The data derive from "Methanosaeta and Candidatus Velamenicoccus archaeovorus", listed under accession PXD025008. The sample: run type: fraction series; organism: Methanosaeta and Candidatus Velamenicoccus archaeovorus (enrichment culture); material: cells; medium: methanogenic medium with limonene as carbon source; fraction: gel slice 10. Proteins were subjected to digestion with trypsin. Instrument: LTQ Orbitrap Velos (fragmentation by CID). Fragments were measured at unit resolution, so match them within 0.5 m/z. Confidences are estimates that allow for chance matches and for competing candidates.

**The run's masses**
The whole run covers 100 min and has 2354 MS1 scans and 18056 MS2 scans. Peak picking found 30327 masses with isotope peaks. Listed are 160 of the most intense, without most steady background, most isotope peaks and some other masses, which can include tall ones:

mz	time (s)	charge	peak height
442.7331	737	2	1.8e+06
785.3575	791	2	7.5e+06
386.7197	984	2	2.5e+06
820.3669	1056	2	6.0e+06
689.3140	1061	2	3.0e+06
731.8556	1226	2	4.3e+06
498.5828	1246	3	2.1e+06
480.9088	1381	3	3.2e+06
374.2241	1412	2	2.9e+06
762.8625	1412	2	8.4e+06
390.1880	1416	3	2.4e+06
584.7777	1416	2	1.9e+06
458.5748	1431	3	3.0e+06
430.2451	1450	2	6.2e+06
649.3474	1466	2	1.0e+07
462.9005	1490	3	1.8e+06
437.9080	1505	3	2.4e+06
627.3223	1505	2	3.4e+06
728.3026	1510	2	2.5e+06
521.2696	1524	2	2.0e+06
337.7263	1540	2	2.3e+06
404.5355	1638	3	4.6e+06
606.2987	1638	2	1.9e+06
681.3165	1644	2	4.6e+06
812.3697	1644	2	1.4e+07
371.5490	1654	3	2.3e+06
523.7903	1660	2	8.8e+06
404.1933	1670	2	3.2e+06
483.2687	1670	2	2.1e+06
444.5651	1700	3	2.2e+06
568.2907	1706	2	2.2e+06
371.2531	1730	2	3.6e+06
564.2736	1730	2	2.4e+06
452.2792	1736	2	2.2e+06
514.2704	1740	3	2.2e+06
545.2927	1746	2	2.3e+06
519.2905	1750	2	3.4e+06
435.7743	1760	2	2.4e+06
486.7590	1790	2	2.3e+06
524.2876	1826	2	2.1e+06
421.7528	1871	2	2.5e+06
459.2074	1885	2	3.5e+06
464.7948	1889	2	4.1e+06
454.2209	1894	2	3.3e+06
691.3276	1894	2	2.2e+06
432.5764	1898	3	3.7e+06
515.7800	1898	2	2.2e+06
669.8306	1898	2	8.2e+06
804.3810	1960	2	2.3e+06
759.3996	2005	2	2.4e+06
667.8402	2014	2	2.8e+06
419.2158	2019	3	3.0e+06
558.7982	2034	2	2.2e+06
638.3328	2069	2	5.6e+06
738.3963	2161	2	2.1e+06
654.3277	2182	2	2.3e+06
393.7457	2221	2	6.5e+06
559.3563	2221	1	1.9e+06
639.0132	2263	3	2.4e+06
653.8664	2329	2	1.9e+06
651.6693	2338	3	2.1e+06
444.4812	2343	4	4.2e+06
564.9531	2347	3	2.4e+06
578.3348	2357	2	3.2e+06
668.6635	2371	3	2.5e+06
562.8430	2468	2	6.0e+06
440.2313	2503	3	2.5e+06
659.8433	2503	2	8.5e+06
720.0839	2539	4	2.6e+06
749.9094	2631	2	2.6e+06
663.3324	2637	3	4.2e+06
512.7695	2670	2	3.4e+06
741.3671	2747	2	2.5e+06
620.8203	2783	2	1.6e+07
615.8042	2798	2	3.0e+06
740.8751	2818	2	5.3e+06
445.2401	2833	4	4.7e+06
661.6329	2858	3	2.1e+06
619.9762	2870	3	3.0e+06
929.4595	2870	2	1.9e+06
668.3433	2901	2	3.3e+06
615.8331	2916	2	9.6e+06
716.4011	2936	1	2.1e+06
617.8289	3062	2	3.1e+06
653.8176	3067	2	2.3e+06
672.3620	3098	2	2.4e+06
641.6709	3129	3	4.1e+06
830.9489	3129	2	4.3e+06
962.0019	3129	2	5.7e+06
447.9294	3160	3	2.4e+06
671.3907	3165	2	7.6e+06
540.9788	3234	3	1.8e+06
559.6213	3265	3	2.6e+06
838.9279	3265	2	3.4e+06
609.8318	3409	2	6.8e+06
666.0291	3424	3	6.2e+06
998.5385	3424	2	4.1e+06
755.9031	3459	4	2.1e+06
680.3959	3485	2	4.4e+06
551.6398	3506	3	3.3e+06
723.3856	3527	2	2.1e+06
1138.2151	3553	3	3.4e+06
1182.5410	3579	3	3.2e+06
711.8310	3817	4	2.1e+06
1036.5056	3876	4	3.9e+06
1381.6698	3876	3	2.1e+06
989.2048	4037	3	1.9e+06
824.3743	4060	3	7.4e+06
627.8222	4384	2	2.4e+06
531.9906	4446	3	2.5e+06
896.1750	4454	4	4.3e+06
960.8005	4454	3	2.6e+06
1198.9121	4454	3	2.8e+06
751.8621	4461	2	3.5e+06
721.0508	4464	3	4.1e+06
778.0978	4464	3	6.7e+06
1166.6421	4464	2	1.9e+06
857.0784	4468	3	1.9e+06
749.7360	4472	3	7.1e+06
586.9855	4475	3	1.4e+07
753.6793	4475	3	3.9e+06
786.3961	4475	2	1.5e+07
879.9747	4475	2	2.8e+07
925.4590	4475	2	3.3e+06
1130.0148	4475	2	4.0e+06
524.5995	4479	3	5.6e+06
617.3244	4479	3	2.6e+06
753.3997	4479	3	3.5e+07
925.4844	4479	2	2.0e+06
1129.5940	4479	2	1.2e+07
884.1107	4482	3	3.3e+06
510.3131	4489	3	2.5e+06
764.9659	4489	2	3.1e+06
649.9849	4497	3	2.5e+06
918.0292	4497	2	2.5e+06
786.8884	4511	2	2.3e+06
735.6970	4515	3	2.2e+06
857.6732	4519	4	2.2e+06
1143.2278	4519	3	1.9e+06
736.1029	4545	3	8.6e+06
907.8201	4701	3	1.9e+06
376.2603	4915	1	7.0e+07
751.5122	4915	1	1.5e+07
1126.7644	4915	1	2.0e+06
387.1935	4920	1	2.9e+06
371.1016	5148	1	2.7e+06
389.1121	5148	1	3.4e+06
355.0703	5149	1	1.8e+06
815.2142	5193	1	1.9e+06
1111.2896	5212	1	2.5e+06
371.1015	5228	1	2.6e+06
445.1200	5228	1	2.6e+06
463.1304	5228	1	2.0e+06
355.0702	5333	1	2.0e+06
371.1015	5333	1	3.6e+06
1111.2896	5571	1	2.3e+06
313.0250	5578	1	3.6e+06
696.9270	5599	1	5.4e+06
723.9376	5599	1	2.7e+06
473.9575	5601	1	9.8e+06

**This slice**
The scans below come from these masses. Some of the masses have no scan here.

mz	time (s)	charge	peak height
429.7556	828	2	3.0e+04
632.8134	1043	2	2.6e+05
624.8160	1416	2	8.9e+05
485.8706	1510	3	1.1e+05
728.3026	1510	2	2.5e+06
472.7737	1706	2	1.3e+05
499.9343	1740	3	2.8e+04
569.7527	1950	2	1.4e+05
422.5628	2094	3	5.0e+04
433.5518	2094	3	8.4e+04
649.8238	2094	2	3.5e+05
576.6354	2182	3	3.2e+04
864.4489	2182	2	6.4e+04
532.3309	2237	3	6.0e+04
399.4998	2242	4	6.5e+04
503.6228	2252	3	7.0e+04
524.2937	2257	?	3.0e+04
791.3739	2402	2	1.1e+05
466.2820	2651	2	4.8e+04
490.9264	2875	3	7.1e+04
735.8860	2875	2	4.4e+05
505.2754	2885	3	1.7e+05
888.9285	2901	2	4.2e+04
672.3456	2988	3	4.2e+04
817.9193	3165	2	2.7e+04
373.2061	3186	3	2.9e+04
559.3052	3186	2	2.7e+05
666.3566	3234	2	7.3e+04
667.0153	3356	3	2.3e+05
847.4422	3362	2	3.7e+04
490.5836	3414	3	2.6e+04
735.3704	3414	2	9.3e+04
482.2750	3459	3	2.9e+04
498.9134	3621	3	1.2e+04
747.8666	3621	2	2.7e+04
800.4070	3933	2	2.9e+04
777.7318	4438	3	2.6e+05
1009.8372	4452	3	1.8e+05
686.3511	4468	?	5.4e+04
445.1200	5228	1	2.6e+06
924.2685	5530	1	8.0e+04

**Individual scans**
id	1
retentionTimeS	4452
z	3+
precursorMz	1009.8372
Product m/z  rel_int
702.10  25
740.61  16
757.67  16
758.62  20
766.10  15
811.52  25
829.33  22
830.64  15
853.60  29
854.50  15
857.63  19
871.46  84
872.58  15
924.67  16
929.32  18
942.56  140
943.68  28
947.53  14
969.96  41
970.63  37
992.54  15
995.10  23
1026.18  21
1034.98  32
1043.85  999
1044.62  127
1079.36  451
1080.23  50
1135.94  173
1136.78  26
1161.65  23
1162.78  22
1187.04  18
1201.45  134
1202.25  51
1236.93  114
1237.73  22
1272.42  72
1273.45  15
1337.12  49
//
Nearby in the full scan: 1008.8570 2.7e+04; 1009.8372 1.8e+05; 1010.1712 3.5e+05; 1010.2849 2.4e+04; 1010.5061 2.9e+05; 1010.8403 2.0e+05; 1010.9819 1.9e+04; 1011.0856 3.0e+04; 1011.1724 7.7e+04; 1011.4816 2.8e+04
Annotated peaks: 1043.85 y18++; 1079.36 y19++; 1135.94 y20++; 942.56 b9; 1201.45 y21++; 1236.93 y22++; 871.46 b8; 1272.42 y23++; 943.68 b9 isotope; 702.10 y11++; 995.10 y17++; 872.58 b8 isotope
Top hit: ELLEAAMLAPSAGNEQPWQFVAIDDRR (fairly high, 90%)

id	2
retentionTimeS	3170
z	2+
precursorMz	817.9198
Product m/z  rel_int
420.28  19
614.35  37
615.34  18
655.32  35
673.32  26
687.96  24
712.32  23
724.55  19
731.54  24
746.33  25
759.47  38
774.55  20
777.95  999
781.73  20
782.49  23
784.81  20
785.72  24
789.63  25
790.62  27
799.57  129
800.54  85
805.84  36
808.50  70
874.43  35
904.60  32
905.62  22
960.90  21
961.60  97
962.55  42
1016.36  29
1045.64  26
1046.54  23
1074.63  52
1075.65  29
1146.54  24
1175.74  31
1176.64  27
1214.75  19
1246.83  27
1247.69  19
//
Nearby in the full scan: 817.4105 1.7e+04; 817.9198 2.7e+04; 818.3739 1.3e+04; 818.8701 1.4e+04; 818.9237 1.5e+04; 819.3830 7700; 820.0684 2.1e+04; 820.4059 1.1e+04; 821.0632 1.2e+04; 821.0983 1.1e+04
Annotated peaks: none made
Top hit: no reliable match

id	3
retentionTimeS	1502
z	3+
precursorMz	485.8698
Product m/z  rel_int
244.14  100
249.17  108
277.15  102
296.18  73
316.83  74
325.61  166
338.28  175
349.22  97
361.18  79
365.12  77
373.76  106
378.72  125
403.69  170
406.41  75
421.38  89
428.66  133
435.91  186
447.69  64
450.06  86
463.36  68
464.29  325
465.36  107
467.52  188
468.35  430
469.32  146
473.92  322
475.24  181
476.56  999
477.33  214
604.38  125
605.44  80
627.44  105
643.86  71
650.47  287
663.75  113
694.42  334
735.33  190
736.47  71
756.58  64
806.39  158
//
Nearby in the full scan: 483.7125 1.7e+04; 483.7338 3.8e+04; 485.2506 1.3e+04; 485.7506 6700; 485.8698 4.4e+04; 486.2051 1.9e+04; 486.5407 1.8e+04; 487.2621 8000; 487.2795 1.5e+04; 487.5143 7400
Annotated peaks: 464.29 y4; 650.47 y5; 735.33 b8; 403.69 b9++; 806.39 b9; 465.36 y4 isotope; 627.44 y12++; 244.14 y2-H2O; 349.22 y3; 361.18 b4; 736.47 b8 isotope
Top hit: SDGTASSEAWDSSR (high, 99%)

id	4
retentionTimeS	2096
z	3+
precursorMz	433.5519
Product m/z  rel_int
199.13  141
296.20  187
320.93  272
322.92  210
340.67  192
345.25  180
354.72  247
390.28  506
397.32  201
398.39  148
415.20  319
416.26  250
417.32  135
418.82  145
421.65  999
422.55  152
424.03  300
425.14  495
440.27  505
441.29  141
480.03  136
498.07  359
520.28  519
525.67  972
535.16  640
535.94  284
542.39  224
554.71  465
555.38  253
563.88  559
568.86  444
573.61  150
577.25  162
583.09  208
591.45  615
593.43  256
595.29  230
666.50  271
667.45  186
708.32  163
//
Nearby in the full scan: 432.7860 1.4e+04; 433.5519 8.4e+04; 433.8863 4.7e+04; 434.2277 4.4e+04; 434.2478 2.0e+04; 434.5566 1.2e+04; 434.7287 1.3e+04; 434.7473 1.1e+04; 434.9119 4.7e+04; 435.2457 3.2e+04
Annotated peaks: 591.45 y6; 563.88 y11++; 520.28 y5; 390.28 b8++; 498.07 y10++; 354.72 b7++; 595.29 b6; 296.20 y6++; 708.32 b7; 577.25 b6-H2O or b12++
Top hit: ATMGSFIASSQAK (fairly high, 90%)

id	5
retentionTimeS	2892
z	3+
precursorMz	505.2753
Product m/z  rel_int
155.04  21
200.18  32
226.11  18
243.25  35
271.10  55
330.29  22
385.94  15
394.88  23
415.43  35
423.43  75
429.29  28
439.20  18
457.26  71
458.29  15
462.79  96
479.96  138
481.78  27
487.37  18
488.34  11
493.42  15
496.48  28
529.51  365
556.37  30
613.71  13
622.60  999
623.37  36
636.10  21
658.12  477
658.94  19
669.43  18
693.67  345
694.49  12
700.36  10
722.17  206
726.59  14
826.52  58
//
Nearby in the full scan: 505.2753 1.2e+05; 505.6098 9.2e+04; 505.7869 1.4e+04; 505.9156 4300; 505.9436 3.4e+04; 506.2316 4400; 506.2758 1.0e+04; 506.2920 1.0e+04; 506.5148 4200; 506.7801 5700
Annotated peaks: 622.60 y10++; 658.12 y11++; 529.51 y9++; 693.67 y12++; 722.17 y13++; 479.96 y8++; 462.79 y12+++; 423.43 y7++; 457.26 b5; 243.25 a4; 200.18 b3; 556.37 b6; 429.29 a5; 481.78 y13+++; 394.88 y6++; 330.29 y5++; 669.43 b7; 458.29 b5 isotope
Top hit: AGAAWVIGELKENR (high, 99%)

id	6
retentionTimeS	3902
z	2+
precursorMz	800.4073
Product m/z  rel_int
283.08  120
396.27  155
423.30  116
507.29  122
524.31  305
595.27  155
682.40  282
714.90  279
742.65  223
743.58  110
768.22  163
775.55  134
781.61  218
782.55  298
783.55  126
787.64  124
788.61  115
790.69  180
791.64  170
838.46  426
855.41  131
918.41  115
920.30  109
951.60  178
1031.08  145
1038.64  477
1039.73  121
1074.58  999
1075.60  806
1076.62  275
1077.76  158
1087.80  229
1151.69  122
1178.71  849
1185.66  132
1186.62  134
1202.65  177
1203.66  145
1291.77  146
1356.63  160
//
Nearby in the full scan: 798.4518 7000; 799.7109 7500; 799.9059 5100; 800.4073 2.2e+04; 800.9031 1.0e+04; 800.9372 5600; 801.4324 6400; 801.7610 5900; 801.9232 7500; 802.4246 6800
Annotated peaks: 1038.64 y10; 838.46 y8; 682.40 y6; 781.61 y7; 951.60 y9; 1356.63 b13; 595.27 y5; 1151.69 y11; 1039.73 y10 isotope; 918.41 b9
Top hit: M(ox)TEAISLGVSGFFPK (high, 99%)

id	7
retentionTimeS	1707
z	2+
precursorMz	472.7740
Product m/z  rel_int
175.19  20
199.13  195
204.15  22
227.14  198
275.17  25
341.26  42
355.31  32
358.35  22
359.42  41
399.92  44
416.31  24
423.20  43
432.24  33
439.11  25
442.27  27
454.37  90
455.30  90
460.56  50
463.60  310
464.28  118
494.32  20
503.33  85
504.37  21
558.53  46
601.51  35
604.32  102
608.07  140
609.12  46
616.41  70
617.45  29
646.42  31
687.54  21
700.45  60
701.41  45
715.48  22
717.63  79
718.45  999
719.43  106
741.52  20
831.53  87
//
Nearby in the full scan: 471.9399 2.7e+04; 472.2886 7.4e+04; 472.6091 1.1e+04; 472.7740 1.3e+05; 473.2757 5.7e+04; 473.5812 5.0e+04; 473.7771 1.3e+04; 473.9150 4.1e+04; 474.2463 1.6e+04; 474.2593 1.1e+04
Annotated peaks: 718.45 y7; 463.60 parent-H2O++; 227.14 b2; 199.13 a2; 719.43 y7 isotope; 604.32 y6; 831.53 y8; 503.33 y5; 700.45 y7-H2O; 341.26 b3; 442.27 b4; 275.17 y3; 416.31 y8++; 204.15 y2; 504.37 y5 isotope; 741.52 b7
Top hit: ILNTDLAGK (high, 99%)

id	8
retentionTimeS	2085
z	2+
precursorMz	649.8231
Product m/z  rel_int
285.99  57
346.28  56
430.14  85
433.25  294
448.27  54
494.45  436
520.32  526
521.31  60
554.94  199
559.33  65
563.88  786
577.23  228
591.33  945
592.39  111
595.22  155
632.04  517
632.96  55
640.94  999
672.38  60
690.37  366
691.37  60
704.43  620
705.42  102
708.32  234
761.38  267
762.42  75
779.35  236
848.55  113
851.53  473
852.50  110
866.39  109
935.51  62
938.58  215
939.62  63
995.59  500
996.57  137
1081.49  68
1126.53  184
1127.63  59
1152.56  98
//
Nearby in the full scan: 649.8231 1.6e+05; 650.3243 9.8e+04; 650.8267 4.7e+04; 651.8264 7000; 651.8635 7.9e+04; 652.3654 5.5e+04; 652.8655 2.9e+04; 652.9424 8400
Same neutral mass as scan 4, in a different charge state and at about the same time. The peaks in common include scan 4's b6, b7, y5, y6 and y11++.
Annotated peaks: 640.94 parent-H2O++; 591.33 y6; 563.88 y11++; 704.43 y7; 520.32 y5; 995.59 y10; 851.53 y8; 690.37 b7-H2O; 433.25 y4; 761.38 b8-H2O; 779.35 b8; 708.32 b7; 577.23 b6-H2O; 938.58 y9; 554.94 y11-H2O++; 1126.53 y11; 595.22 b6; 996.57 y10 isotope; 848.55 b9-H2O; 592.39 y6 isotope; 852.50 y8 isotope; 866.39 b9; 705.42 y7 isotope; 1152.56 b12; 430.14 b5-H2O; 762.42 b8-H2O isotope; 1081.49 b11; 939.62 y9 isotope; 935.51 b10-H2O; 521.31 y5 isotope; 1127.63 y11 isotope; 285.99 b3-H2O; 346.28 y3; 448.27 b5
Top hit: ATMGSFIASSQAK (high, 99%)

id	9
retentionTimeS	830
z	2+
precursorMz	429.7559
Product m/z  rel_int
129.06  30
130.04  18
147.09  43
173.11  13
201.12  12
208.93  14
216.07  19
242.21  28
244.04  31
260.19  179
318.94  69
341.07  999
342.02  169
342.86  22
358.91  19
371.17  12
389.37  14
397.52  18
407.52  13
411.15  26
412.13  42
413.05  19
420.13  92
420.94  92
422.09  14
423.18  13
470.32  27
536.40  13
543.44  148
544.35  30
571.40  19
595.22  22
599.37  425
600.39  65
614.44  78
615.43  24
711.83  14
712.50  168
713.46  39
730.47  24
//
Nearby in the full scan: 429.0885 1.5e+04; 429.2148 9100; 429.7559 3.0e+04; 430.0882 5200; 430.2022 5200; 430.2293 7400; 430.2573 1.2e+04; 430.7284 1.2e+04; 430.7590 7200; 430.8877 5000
Annotated peaks: 341.07 b3; 599.37 b5; 260.19 y2; 712.50 b6; 600.39 b5 isotope; 147.09 y1; 713.46 b6 isotope; 129.06 y1-H2O; 242.21 y2-H2O; 470.32 b4
Top hit: ALREELK (medium, 65%)

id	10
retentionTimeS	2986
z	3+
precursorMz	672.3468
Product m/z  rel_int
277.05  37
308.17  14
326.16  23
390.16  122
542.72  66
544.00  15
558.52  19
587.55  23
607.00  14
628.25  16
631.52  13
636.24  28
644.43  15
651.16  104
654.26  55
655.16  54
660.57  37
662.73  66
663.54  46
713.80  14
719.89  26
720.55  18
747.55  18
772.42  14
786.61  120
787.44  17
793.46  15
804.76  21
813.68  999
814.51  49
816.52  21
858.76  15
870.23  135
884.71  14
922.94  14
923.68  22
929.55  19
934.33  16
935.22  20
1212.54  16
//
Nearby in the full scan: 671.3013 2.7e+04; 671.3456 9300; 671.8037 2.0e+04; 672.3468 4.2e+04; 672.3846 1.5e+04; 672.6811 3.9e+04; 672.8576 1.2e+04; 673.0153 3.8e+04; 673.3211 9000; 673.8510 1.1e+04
Annotated peaks: 813.68 y15++; 870.23 y16++; 390.16 b3; 542.72 y15+++; 277.05 b2; 816.52 y7
Top hit: M(ox)EIPEGSNLVLGQSHFIK (high, 98%)

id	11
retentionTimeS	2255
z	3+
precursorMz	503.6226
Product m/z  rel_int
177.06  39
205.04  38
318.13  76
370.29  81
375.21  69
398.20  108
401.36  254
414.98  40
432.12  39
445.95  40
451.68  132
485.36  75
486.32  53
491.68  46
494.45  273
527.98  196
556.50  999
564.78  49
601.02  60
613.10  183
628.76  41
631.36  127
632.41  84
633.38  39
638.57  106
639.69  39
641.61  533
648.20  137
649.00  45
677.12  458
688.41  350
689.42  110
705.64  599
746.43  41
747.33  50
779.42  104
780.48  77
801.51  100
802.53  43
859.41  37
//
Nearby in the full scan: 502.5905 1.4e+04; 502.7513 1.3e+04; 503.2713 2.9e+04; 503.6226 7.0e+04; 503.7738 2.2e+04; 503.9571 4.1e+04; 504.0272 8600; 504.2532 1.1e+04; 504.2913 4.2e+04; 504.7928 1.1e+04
Annotated peaks: 556.50 y10++; 705.64 y14++; 641.61 y12++; 677.12 y13++; 401.36 y3; 527.98 y9++; 613.10 y11++; 451.68 y13+++; 398.20 b5; 638.57 y5-H2O; 414.98 y7++; 639.69 y5-H2O isotope
Top hit: VGAGLGPEGDRVILR (high, 99%)

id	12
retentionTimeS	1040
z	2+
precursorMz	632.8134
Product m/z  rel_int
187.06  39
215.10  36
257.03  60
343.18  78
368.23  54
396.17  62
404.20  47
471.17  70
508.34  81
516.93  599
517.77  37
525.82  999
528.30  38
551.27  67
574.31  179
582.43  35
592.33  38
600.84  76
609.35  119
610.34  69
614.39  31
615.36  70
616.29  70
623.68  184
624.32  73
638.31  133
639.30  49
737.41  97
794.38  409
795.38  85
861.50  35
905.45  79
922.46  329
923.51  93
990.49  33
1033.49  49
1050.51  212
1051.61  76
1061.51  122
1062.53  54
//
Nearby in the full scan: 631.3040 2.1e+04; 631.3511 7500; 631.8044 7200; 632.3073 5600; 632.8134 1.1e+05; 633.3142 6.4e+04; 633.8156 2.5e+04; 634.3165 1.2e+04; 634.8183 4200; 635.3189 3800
Annotated peaks: 525.82 y10++; 516.93 y10-H2O++; 794.38 y8; 922.46 y9; 1050.51 y10; 623.68 parent-H2O++; 638.31 y6; 1061.51 b10; 609.35 b6-H2O; 737.41 y7; 923.51 y9 isotope; 795.38 y8 isotope; 905.45 y9-NH3; 343.18 b3; 1051.61 y10 isotope; 471.17 b4; 551.27 y5; 1062.53 b10 isotope; 639.30 y6 isotope; 404.20 y4; 528.30 b5; 215.10 b2; 861.50 b8; 582.43 y11++; 990.49 b9
Top hit: TIQQGVSM(ox)EAGK (high, 99%)

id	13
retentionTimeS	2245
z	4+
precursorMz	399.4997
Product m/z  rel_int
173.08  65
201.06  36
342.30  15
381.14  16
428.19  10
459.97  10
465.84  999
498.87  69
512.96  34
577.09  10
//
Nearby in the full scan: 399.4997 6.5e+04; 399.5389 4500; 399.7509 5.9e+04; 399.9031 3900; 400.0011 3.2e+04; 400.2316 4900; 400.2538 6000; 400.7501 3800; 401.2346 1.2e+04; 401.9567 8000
Annotated peaks: 465.84 y12+++; 498.87 y13+++; 173.08 a2; 201.06 b2; 512.96 y9++
Top hit: TVLEKPIKPDTLLK (fairly high, 90%)

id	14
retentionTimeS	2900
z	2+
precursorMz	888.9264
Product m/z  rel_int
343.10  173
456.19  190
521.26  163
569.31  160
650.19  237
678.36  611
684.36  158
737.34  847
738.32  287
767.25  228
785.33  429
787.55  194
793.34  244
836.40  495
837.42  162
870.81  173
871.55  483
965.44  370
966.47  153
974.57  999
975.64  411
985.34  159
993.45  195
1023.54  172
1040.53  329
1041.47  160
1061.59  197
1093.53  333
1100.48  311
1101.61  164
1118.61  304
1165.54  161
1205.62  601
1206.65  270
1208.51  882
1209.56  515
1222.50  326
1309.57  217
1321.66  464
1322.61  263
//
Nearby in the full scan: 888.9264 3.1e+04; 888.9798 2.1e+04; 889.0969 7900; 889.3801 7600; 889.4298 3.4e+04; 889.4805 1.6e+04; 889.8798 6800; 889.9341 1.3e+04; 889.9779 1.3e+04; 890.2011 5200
Annotated peaks: 1208.51 y11; 737.34 y7; 1209.56 y11 isotope; 836.40 y8; 1321.66 y12; 965.44 y9; 1093.53 y10; 1040.53 b9; 738.32 y7 isotope; 1322.61 y12 isotope; 650.19 y6; 456.19 b4; 343.10 b3; 1023.54 b9-NH3; 521.26 y5; 837.42 y8 isotope; 1041.47 b9 isotope; 569.31 b5; 684.36 b6; 966.47 y9 isotope
Top hit: LNDLLDQEVSETDASK (high, 99%)

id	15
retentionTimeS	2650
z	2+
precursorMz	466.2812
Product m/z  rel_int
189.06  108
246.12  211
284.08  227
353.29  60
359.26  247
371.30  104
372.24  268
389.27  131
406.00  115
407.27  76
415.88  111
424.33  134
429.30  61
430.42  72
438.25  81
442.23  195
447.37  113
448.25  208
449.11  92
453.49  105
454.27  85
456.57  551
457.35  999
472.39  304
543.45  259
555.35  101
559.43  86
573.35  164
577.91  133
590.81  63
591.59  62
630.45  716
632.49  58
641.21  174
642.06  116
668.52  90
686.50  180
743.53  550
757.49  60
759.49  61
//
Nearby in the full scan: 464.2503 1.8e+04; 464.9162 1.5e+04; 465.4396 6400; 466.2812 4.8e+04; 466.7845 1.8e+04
Annotated peaks: 457.35 parent-H2O++; 630.45 y6; 743.53 y7; 472.39 y4; 372.24 y7++ or b4-NH3; 543.45 y5; 359.26 y3; 246.12 y2; 442.23 b5-H2O; 686.50 b7; 573.35 b6; 389.27 b4; 189.06 b2; 371.30 b4-H2O; 555.35 b6-H2O; 668.52 b7-H2O; 757.49 b8
Top hit: STISALLAR (high, 99%)

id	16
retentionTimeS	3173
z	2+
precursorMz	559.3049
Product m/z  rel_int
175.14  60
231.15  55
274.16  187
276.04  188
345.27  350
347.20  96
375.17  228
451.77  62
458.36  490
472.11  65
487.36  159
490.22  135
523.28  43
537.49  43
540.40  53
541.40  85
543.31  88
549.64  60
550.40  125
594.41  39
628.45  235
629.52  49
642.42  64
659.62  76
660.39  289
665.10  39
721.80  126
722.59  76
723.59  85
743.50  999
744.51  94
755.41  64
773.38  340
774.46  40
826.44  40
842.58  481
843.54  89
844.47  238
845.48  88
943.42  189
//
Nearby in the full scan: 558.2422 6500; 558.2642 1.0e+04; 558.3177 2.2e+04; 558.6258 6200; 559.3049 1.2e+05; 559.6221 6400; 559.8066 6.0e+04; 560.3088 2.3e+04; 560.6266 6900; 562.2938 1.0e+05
Annotated peaks: 743.50 y7; 458.36 y4; 842.58 y8; 345.27 y3; 773.38 b8; 660.39 b7; 844.47 b9; 628.45 y6; 375.17 b4; 943.42 b10; 276.04 b3; 274.16 y2; 487.36 y9++; 490.22 b5; 550.40 parent-H2O++; 347.20 a4; 744.51 y7 isotope; 843.54 y8 isotope; 845.48 b9 isotope; 543.31 b6-H2O; 472.11 b5-H2O; 755.41 b8-H2O; 642.42 b7-H2O; 175.14 y1; 540.40 y5-NH3; 629.52 y6 isotope; 774.46 b8 isotope; 826.44 b9-H2O
Top hit: SGMVDAVLAVR (high, 99%)

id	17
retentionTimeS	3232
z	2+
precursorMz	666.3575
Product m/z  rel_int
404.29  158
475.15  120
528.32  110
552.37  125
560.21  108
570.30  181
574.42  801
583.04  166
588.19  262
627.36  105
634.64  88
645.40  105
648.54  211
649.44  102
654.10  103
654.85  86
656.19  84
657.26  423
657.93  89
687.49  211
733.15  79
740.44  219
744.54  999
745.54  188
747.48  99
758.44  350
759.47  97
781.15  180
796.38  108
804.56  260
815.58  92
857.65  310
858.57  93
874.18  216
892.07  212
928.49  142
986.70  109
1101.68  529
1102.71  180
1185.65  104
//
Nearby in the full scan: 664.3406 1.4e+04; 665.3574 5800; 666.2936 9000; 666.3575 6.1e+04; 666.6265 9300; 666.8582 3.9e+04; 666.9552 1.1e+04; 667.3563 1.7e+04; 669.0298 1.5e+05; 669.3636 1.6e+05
Annotated peaks: 744.54 y7; 574.42 y5; 657.26 parent-H2O++; 758.44 b6; 857.65 y8; 588.19 b4; 740.44 b6-H2O; 687.49 y6; 745.54 y7 isotope; 570.30 b4-H2O; 475.15 y4 or b3; 986.70 y9-H2O; 645.40 b5; 627.36 b5-H2O; 759.47 b6 isotope; 858.57 y8 isotope
Top hit: (ac)-ERFLGLVQDGR (medium, 70%)

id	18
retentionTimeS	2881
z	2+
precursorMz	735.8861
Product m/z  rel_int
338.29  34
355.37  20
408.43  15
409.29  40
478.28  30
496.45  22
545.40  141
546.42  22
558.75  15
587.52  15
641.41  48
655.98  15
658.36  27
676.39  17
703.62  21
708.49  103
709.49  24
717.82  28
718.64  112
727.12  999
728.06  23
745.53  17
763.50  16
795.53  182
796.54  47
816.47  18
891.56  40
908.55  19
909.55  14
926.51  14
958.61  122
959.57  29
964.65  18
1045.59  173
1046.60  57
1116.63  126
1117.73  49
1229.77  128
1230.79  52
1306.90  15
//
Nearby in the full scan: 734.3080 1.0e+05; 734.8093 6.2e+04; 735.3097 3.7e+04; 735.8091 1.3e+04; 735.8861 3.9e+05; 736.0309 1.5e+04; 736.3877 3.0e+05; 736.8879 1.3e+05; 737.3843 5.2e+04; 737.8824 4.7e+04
Annotated peaks: 727.12 parent-H2O++; 795.53 y7; 1045.59 y9; 545.40 y5; 1229.77 y11; 1116.63 y10; 958.61 y8; 708.49 y6; 1046.60 y9 isotope; 1230.79 y11 isotope; 1117.73 y10 isotope; 796.54 y7 isotope; 409.29 b4-NH3; 338.29 b3-NH3; 959.57 y8 isotope; 658.36 b6-H2O; 709.49 y6 isotope; 546.42 y5 isotope; 496.45 b5-NH3; 355.37 b3; 908.55 b8-H2O; 745.53 b7-H2O; 763.50 b7
Top hit: QIIASYSYPGMIK (high, 99%)

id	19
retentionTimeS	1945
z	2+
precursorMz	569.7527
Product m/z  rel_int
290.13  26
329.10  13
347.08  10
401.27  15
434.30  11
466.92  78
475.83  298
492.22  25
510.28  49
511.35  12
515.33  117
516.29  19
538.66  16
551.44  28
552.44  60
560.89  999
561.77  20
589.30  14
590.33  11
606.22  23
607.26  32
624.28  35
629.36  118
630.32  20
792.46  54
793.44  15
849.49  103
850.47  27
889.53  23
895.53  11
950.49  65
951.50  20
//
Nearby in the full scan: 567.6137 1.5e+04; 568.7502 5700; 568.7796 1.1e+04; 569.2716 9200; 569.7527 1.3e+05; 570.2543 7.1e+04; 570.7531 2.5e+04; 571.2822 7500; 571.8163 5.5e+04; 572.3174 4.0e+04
Annotated peaks: 560.89 parent-H2O++; 475.83 y8++; 629.36 y5; 515.33 y4; 849.49 y7; 466.92 y8-H2O++; 950.49 y8; 792.46 y6; 510.28 b5; 624.28 b6; 607.26 b6-NH3; 850.47 y7 isotope; 290.13 b3; 492.22 b5-H2O; 606.22 b6-H2O; 630.32 y5 isotope; 951.50 y8 isotope; 516.29 y4 isotope; 793.44 y6 isotope; 511.35 b5 isotope
Top hit: GMTGYNPYVH (high, 99%)

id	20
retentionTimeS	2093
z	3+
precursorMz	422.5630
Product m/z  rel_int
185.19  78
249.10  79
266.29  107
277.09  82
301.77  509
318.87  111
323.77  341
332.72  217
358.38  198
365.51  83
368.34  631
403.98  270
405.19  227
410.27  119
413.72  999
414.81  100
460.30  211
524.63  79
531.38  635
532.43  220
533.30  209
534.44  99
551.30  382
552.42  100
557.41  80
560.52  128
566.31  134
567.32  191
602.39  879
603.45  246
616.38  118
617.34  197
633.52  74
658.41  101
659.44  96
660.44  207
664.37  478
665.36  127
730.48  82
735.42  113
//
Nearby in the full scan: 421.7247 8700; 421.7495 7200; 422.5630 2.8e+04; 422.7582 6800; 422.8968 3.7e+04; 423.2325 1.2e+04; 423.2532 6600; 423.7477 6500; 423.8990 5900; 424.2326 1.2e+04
Annotated peaks: 602.39 y6; 531.38 y5; 368.34 b7++; 301.77 y6++; 664.37 b6; 551.30 b5; 323.77 b6-H2O++; 403.98 b8++; 603.45 y6 isotope; 532.43 y5 isotope; 332.72 b6++; 460.30 y4; 358.38 y7++; 560.52 b11++ or y11-H2O++; 665.36 b6 isotope; 735.42 b7; 266.29 y5++; 552.42 b5 isotope; 524.63 b10++
Top hit: KGDYSLAAELAK (high, 99%)

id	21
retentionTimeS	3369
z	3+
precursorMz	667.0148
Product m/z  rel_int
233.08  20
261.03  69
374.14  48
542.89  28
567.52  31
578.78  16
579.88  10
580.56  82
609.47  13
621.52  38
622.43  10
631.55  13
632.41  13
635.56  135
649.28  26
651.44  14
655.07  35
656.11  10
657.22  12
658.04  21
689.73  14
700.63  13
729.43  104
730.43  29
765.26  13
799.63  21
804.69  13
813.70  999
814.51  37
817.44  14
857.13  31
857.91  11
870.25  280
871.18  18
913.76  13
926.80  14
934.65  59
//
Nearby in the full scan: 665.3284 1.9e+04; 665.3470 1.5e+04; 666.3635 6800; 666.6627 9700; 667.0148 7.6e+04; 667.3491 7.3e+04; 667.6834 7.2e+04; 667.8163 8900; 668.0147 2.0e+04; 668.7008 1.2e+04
Compared with scan 10, the neutral mass is about 16.00 Da lighter. The peaks in common include that scan's y15++ and y15+++. Shifted by that mass: scan 10's b2 to 261.03, b3 to 374.14.
Annotated peaks: 813.70 y15++; 870.25 y16++ or b16++; 580.56 y16+++; 261.03 b2; 934.65 y17++; 374.14 b3; 542.89 y15+++; 233.08 a2
Top hit: MEIPEGSNLVLGQSHFIK (high, 98%)

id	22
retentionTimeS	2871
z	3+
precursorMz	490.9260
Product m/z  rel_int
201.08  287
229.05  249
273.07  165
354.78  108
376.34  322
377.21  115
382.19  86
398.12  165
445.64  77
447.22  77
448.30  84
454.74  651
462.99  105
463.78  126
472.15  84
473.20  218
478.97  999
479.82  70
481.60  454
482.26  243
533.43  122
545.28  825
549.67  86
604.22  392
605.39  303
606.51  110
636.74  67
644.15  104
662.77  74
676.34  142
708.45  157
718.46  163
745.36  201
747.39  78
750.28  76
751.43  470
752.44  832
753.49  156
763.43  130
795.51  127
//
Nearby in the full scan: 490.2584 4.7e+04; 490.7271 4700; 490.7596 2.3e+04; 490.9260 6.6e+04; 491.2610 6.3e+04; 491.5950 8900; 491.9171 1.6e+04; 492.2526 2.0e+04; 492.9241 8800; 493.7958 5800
The same neutral mass as scan 18, at another charge and at about the same time. Shared peaks include scan 18's b7, y5, y6 and y7.
Annotated peaks: 545.28 y5; 454.74 b8-H2O++; 708.45 y6; 676.34 b6; 763.43 b7; 795.51 y7; 463.78 b8++; 354.78 y6++; 382.19 b7++; 448.30 y4
Top hit: QIIASYSYPGMIK (high, 99%)

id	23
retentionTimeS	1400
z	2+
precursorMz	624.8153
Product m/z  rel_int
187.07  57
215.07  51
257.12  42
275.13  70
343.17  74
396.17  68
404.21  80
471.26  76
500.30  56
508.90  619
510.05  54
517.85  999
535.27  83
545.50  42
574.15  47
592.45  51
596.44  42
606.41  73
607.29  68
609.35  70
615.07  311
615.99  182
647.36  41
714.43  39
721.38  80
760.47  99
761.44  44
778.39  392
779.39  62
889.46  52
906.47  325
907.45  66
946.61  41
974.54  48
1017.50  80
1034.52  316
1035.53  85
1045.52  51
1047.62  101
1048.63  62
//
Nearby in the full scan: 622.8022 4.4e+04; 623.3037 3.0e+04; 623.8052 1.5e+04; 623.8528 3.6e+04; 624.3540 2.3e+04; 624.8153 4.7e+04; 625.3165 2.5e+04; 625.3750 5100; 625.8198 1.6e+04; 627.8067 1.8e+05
Relative to scan 12, the neutral mass is about 16.00 Da lighter. Shared peaks include scan 12's b2, b3, b4 and y4. Moved by the same mass: scan 12's b9 to 974.54, b10 to 1045.52, y5 to 535.27, y7 to 721.38, y8 to 778.39.
Annotated peaks: 517.85 y10++; 508.90 y10-H2O++; 778.39 y8; 906.47 y9; 1034.52 y10; 760.47 y8-H2O; 1035.53 y10 isotope; 535.27 y5; 404.21 y4; 1017.50 y10-NH3 or a10; 721.38 y7; 471.26 b4; 343.17 b3; 275.13 y3; 609.35 b6-H2O; 907.45 y9 isotope; 779.39 y8 isotope; 500.30 a5; 889.46 y9-NH3; 215.07 b2; 1045.52 b10; 974.54 b9; 257.12 y3-H2O; 714.43 b7
Top hit: TIQQGVSMEAGK (high, 99%)

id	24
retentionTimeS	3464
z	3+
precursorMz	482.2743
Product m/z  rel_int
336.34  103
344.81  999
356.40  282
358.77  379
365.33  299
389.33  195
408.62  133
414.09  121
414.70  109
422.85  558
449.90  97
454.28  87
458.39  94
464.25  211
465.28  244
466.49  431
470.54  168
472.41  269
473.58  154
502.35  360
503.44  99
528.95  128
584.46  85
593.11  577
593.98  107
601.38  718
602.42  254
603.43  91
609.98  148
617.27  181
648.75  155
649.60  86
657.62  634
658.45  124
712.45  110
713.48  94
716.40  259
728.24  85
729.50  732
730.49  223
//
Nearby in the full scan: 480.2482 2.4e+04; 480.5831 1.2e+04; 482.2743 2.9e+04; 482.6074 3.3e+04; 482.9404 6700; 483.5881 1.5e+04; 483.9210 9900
Annotated peaks: 729.50 y6; 601.38 y5; 657.62 y11++; 593.11 y10++; 422.85 b7++; 358.77 b6++; 502.35 y4; 365.33 y6++; 472.41 b8++; 716.40 b6; 602.42 y5 isotope; 730.49 y6 isotope; 389.33 y3 or b3; 617.27 b5; 528.95 y9++ or b9++; 503.44 y4 isotope
Top hit: MEKDIVQVILEK (high, 99%)

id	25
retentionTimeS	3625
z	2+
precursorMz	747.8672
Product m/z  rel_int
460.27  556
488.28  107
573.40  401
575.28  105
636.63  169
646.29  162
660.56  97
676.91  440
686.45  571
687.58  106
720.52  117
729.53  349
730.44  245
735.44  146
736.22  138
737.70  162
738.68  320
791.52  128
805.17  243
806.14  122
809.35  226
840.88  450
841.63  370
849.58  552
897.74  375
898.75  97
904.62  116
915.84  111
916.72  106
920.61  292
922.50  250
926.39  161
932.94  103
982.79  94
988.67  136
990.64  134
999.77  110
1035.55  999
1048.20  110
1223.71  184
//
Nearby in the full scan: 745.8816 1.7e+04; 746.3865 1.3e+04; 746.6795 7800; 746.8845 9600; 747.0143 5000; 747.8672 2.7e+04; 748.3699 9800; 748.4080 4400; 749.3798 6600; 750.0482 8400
Annotated peaks: 1035.55 y9 or b10; 686.45 y6; 460.27 y4 or b5; 849.58 y7; 676.91 y12++; 573.40 y5; 738.68 parent-H2O++; 920.61 y8; 922.50 b9; 809.35 b8; 1223.71 y11; 646.29 b7; 687.58 y6 isotope; 575.28 b6
Top hit: AAEGMDAYLLDVAR (high, 99%)

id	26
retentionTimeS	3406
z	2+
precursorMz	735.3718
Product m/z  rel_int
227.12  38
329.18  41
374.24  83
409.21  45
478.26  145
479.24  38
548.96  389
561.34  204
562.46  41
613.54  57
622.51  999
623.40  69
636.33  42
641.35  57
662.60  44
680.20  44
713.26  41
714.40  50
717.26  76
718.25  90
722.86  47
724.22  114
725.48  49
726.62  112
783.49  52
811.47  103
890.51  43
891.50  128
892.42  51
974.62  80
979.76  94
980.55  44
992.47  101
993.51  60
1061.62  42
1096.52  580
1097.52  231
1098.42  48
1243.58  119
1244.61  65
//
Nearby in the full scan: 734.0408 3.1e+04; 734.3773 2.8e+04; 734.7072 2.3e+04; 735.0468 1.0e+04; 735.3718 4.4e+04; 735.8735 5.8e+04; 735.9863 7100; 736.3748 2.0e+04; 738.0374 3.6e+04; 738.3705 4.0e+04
Annotated peaks: 561.34 y5; 478.26 b5-H2O; 891.50 b8-H2O; 724.22 y6; 726.62 parent-H2O++; 811.47 y7; 974.62 y8; 641.35 b6-H2O; 409.21 b4; 680.20 y12++; 1061.62 y9; 562.46 y5 isotope
Top hit: (pyro)-QIIASYSYPGM(ox)IK (high, 98%)

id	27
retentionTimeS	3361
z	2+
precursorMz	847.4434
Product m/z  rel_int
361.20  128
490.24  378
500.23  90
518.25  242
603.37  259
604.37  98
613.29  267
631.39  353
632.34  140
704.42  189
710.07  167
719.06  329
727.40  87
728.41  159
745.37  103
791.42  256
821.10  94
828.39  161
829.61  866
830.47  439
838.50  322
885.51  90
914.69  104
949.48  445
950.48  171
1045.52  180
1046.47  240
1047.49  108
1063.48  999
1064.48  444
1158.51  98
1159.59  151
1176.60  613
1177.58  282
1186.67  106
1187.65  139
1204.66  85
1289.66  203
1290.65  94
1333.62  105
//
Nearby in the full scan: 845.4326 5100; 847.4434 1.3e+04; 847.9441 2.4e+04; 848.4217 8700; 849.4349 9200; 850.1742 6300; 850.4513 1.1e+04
Annotated peaks: 1063.48 y10; 1176.60 y11; 949.48 y9; 1064.48 y10 isotope; 490.24 y4; 631.39 b6; 719.06 y13++; 838.50 parent-H2O++; 1177.58 y11 isotope; 613.29 b6-H2O; 603.37 y5; 791.42 y7; 518.25 b5; 1046.47 y10-NH3; 1289.66 y12; 704.42 y6; 1045.52 y10-H2O; 950.48 y9 isotope; 710.07 y13-H2O++; 828.39 b8-H2O; 728.41 b7-NH3; 1159.59 y11-NH3; 632.34 b6 isotope; 1187.65 b12-NH3; 361.20 y3; 1047.49 y10-NH3 isotope; 1186.67 b12-H2O; 1333.62 b13; 745.37 b7; 1158.51 y11-H2O; 604.37 y5 isotope; 1290.65 y12 isotope; 500.23 b5-H2O; 885.51 b9-H2O; 727.40 b7-H2O; 1204.66 b12
Top hit: TGVFLLNTGSTIEEGR (high, 99%)

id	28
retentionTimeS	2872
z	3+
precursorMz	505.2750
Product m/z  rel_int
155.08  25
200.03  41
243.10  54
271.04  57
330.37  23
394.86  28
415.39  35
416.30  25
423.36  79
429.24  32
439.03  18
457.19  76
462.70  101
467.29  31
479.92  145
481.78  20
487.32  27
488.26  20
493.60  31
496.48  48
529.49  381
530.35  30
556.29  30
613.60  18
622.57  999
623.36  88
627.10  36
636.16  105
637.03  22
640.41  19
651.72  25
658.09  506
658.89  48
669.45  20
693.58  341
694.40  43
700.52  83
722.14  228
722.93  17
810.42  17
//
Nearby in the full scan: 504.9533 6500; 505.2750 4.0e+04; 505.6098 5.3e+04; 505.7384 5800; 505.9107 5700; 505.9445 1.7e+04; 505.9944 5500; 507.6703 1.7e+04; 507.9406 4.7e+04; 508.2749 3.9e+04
Same precursor as scan 5 and at about the same time. Shared peaks include scan 5's y7++, y8++, y9++, y10++, y11++, y12++, y12+++ and y13++.
Annotated peaks: 622.57 y10++; 658.09 y11++; 529.49 y9++; 693.58 y12++; 722.14 y13++; 479.92 y8++; 462.70 y12+++; 423.36 y7++; 457.19 b5; 271.04 b4; 243.10 a4; 200.03 b3; 556.29 b6; 394.86 y6++; 669.45 b7
Top hit: AGAAWVIGELKENR (high, 99%)

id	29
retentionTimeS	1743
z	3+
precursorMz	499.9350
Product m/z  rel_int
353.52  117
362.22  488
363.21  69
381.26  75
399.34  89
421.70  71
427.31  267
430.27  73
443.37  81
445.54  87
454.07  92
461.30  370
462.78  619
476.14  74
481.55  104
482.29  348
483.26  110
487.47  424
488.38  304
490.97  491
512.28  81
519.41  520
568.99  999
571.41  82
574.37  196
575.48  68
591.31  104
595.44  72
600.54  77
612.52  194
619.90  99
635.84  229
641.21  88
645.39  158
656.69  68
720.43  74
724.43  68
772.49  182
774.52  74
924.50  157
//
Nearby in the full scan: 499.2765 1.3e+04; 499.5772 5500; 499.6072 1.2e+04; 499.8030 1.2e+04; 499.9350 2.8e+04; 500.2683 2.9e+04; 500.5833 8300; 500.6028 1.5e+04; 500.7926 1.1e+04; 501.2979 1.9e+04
Annotated peaks: 568.99 b11++; 462.78 b9++; 519.41 b10++; 362.22 y3; 461.30 y4; 427.31 b8++; 574.37 y5; 612.52 b12++; 645.39 y6; 924.50 b9; 443.37 y8-H2O++ or y4-H2O; 381.26 b4; 774.52 y7; 575.48 y5 isotope; 724.43 b7
Top hit: HATAITEEALVSQK (high, 99%)

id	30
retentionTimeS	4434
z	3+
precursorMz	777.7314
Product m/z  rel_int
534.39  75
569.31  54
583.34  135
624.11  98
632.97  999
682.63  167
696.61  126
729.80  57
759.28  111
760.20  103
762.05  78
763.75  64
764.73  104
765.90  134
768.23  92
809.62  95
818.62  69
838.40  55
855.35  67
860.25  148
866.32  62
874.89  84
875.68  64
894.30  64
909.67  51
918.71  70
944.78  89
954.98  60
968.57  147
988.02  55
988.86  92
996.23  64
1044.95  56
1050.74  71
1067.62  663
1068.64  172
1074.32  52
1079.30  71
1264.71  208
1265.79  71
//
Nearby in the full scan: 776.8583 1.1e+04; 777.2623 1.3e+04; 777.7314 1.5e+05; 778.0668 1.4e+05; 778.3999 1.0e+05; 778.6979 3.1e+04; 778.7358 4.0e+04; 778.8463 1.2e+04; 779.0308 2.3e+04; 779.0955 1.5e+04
Annotated peaks: 632.97 y11++; 1067.62 b10; 1264.71 y11; 1068.64 b10 isotope; 682.63 y12++; 860.25 y15++; 968.57 b9; 583.34 y5; 696.61 y6; 624.11 y11-H2O++; 809.62 y7 or b15-H2O++; 874.89 b16++; 762.05 b14++; 534.39 b10++; 1079.30 b20++; 1265.79 y11 isotope; 918.71 b17++; 818.62 b15++; 855.35 b8; 838.40 b8-NH3
Top hit: VADDLVNQLVPDNELLSSYAR (fairly high, 90%)

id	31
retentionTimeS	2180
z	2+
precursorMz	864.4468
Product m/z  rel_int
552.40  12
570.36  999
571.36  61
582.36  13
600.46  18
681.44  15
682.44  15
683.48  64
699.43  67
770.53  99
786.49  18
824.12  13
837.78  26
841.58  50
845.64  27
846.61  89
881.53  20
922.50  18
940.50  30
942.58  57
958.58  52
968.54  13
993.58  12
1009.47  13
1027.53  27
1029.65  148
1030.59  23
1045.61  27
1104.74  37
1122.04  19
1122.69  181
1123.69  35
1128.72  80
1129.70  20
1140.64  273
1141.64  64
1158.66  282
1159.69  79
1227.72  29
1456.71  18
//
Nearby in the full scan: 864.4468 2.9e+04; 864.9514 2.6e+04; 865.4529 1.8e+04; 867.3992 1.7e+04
Annotated peaks: 570.36 y5; 1158.66 b12; 1140.64 b12-H2O; 1029.65 y10; 770.53 y7; 1128.72 y11; 1159.69 b12 isotope; 699.43 b7; 683.48 y6; 571.36 y5 isotope; 942.58 y9; 958.58 b10; 841.58 y8; 940.50 b10-H2O; 1027.53 b11-H2O; 1045.61 b11; 1030.59 y10 isotope; 1129.70 y11 isotope; 786.49 b8; 682.44 b7-NH3; 681.44 b7-H2O; 582.36 b6-H2O
Top hit: LSDGQVVSTASIPSNPR (high, 99%)

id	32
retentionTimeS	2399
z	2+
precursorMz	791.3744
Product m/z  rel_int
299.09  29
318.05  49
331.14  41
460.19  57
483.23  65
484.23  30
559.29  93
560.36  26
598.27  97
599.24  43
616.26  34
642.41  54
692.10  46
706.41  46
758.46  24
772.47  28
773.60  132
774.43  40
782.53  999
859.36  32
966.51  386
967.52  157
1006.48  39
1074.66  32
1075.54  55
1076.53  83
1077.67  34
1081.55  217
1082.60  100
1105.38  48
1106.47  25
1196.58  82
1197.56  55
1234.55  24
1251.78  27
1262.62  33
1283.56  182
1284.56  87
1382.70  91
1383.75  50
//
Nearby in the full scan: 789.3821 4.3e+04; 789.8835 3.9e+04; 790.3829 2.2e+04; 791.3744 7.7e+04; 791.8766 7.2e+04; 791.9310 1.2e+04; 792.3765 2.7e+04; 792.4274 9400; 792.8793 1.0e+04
Annotated peaks: 782.53 parent-H2O++; 966.51 y8; 1081.55 y9; 1283.56 y11; 967.52 y8 isotope; 1082.60 y9 isotope; 598.27 b6-H2O; 559.29 y5; 1382.70 y12; 1284.56 y11 isotope; 1196.58 y10; 483.23 b5-H2O; 460.19 y4; 1197.56 y10 isotope; 642.41 y11++; 1383.75 y12 isotope; 706.41 y6; 331.14 y3; 1006.48 b9-NH3; 616.26 b6; 859.36 b8-NH3; 299.09 b3; 560.36 y5 isotope; 1234.55 b11-NH3
Top hit: QAVSDDPYFVESPK (high, 99%)

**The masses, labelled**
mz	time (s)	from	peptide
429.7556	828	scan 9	ALREELK (uncertain)
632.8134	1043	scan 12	TIQQGVSM(ox)EAGK
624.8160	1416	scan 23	TIQQGVSMEAGK
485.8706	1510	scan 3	SDGTASSEAWDSSR
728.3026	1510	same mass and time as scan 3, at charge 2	SDGTASSEAWDSSR
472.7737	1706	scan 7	ILNTDLAGK
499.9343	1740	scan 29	HATAITEEALVSQK
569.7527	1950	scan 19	GMTGYNPYVH
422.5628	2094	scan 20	KGDYSLAAELAK
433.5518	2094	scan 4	ATMGSFIASSQAK
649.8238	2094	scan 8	ATMGSFIASSQAK
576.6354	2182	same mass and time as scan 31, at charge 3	LSDGQVVSTASIPSNPR
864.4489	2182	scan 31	LSDGQVVSTASIPSNPR
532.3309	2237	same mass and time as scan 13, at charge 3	TVLEKPIKPDTLLK
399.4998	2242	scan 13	TVLEKPIKPDTLLK
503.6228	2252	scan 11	VGAGLGPEGDRVILR
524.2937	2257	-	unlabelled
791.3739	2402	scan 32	QAVSDDPYFVESPK
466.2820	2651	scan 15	STISALLAR
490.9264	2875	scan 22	QIIASYSYPGMIK
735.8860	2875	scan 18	QIIASYSYPGMIK
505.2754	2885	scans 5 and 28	AGAAWVIGELKENR
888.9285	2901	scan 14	LNDLLDQEVSETDASK
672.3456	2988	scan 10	M(ox)EIPEGSNLVLGQSHFIK
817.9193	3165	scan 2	unlabelled
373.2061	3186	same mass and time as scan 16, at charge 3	SGMVDAVLAVR
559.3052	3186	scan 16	SGMVDAVLAVR
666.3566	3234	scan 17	(ac)-ERFLGLVQDGR (uncertain)
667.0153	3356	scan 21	MEIPEGSNLVLGQSHFIK
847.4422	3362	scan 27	TGVFLLNTGSTIEEGR
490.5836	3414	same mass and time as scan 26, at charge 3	(pyro)-QIIASYSYPGM(ox)IK
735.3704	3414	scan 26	(pyro)-QIIASYSYPGM(ox)IK
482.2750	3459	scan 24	MEKDIVQVILEK
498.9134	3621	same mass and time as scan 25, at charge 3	AAEGMDAYLLDVAR
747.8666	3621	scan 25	AAEGMDAYLLDVAR
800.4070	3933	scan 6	M(ox)TEAISLGVSGFFPK
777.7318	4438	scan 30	VADDLVNQLVPDNELLSSYAR
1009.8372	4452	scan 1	ELLEAAMLAPSAGNEQPWQFVAIDDRR
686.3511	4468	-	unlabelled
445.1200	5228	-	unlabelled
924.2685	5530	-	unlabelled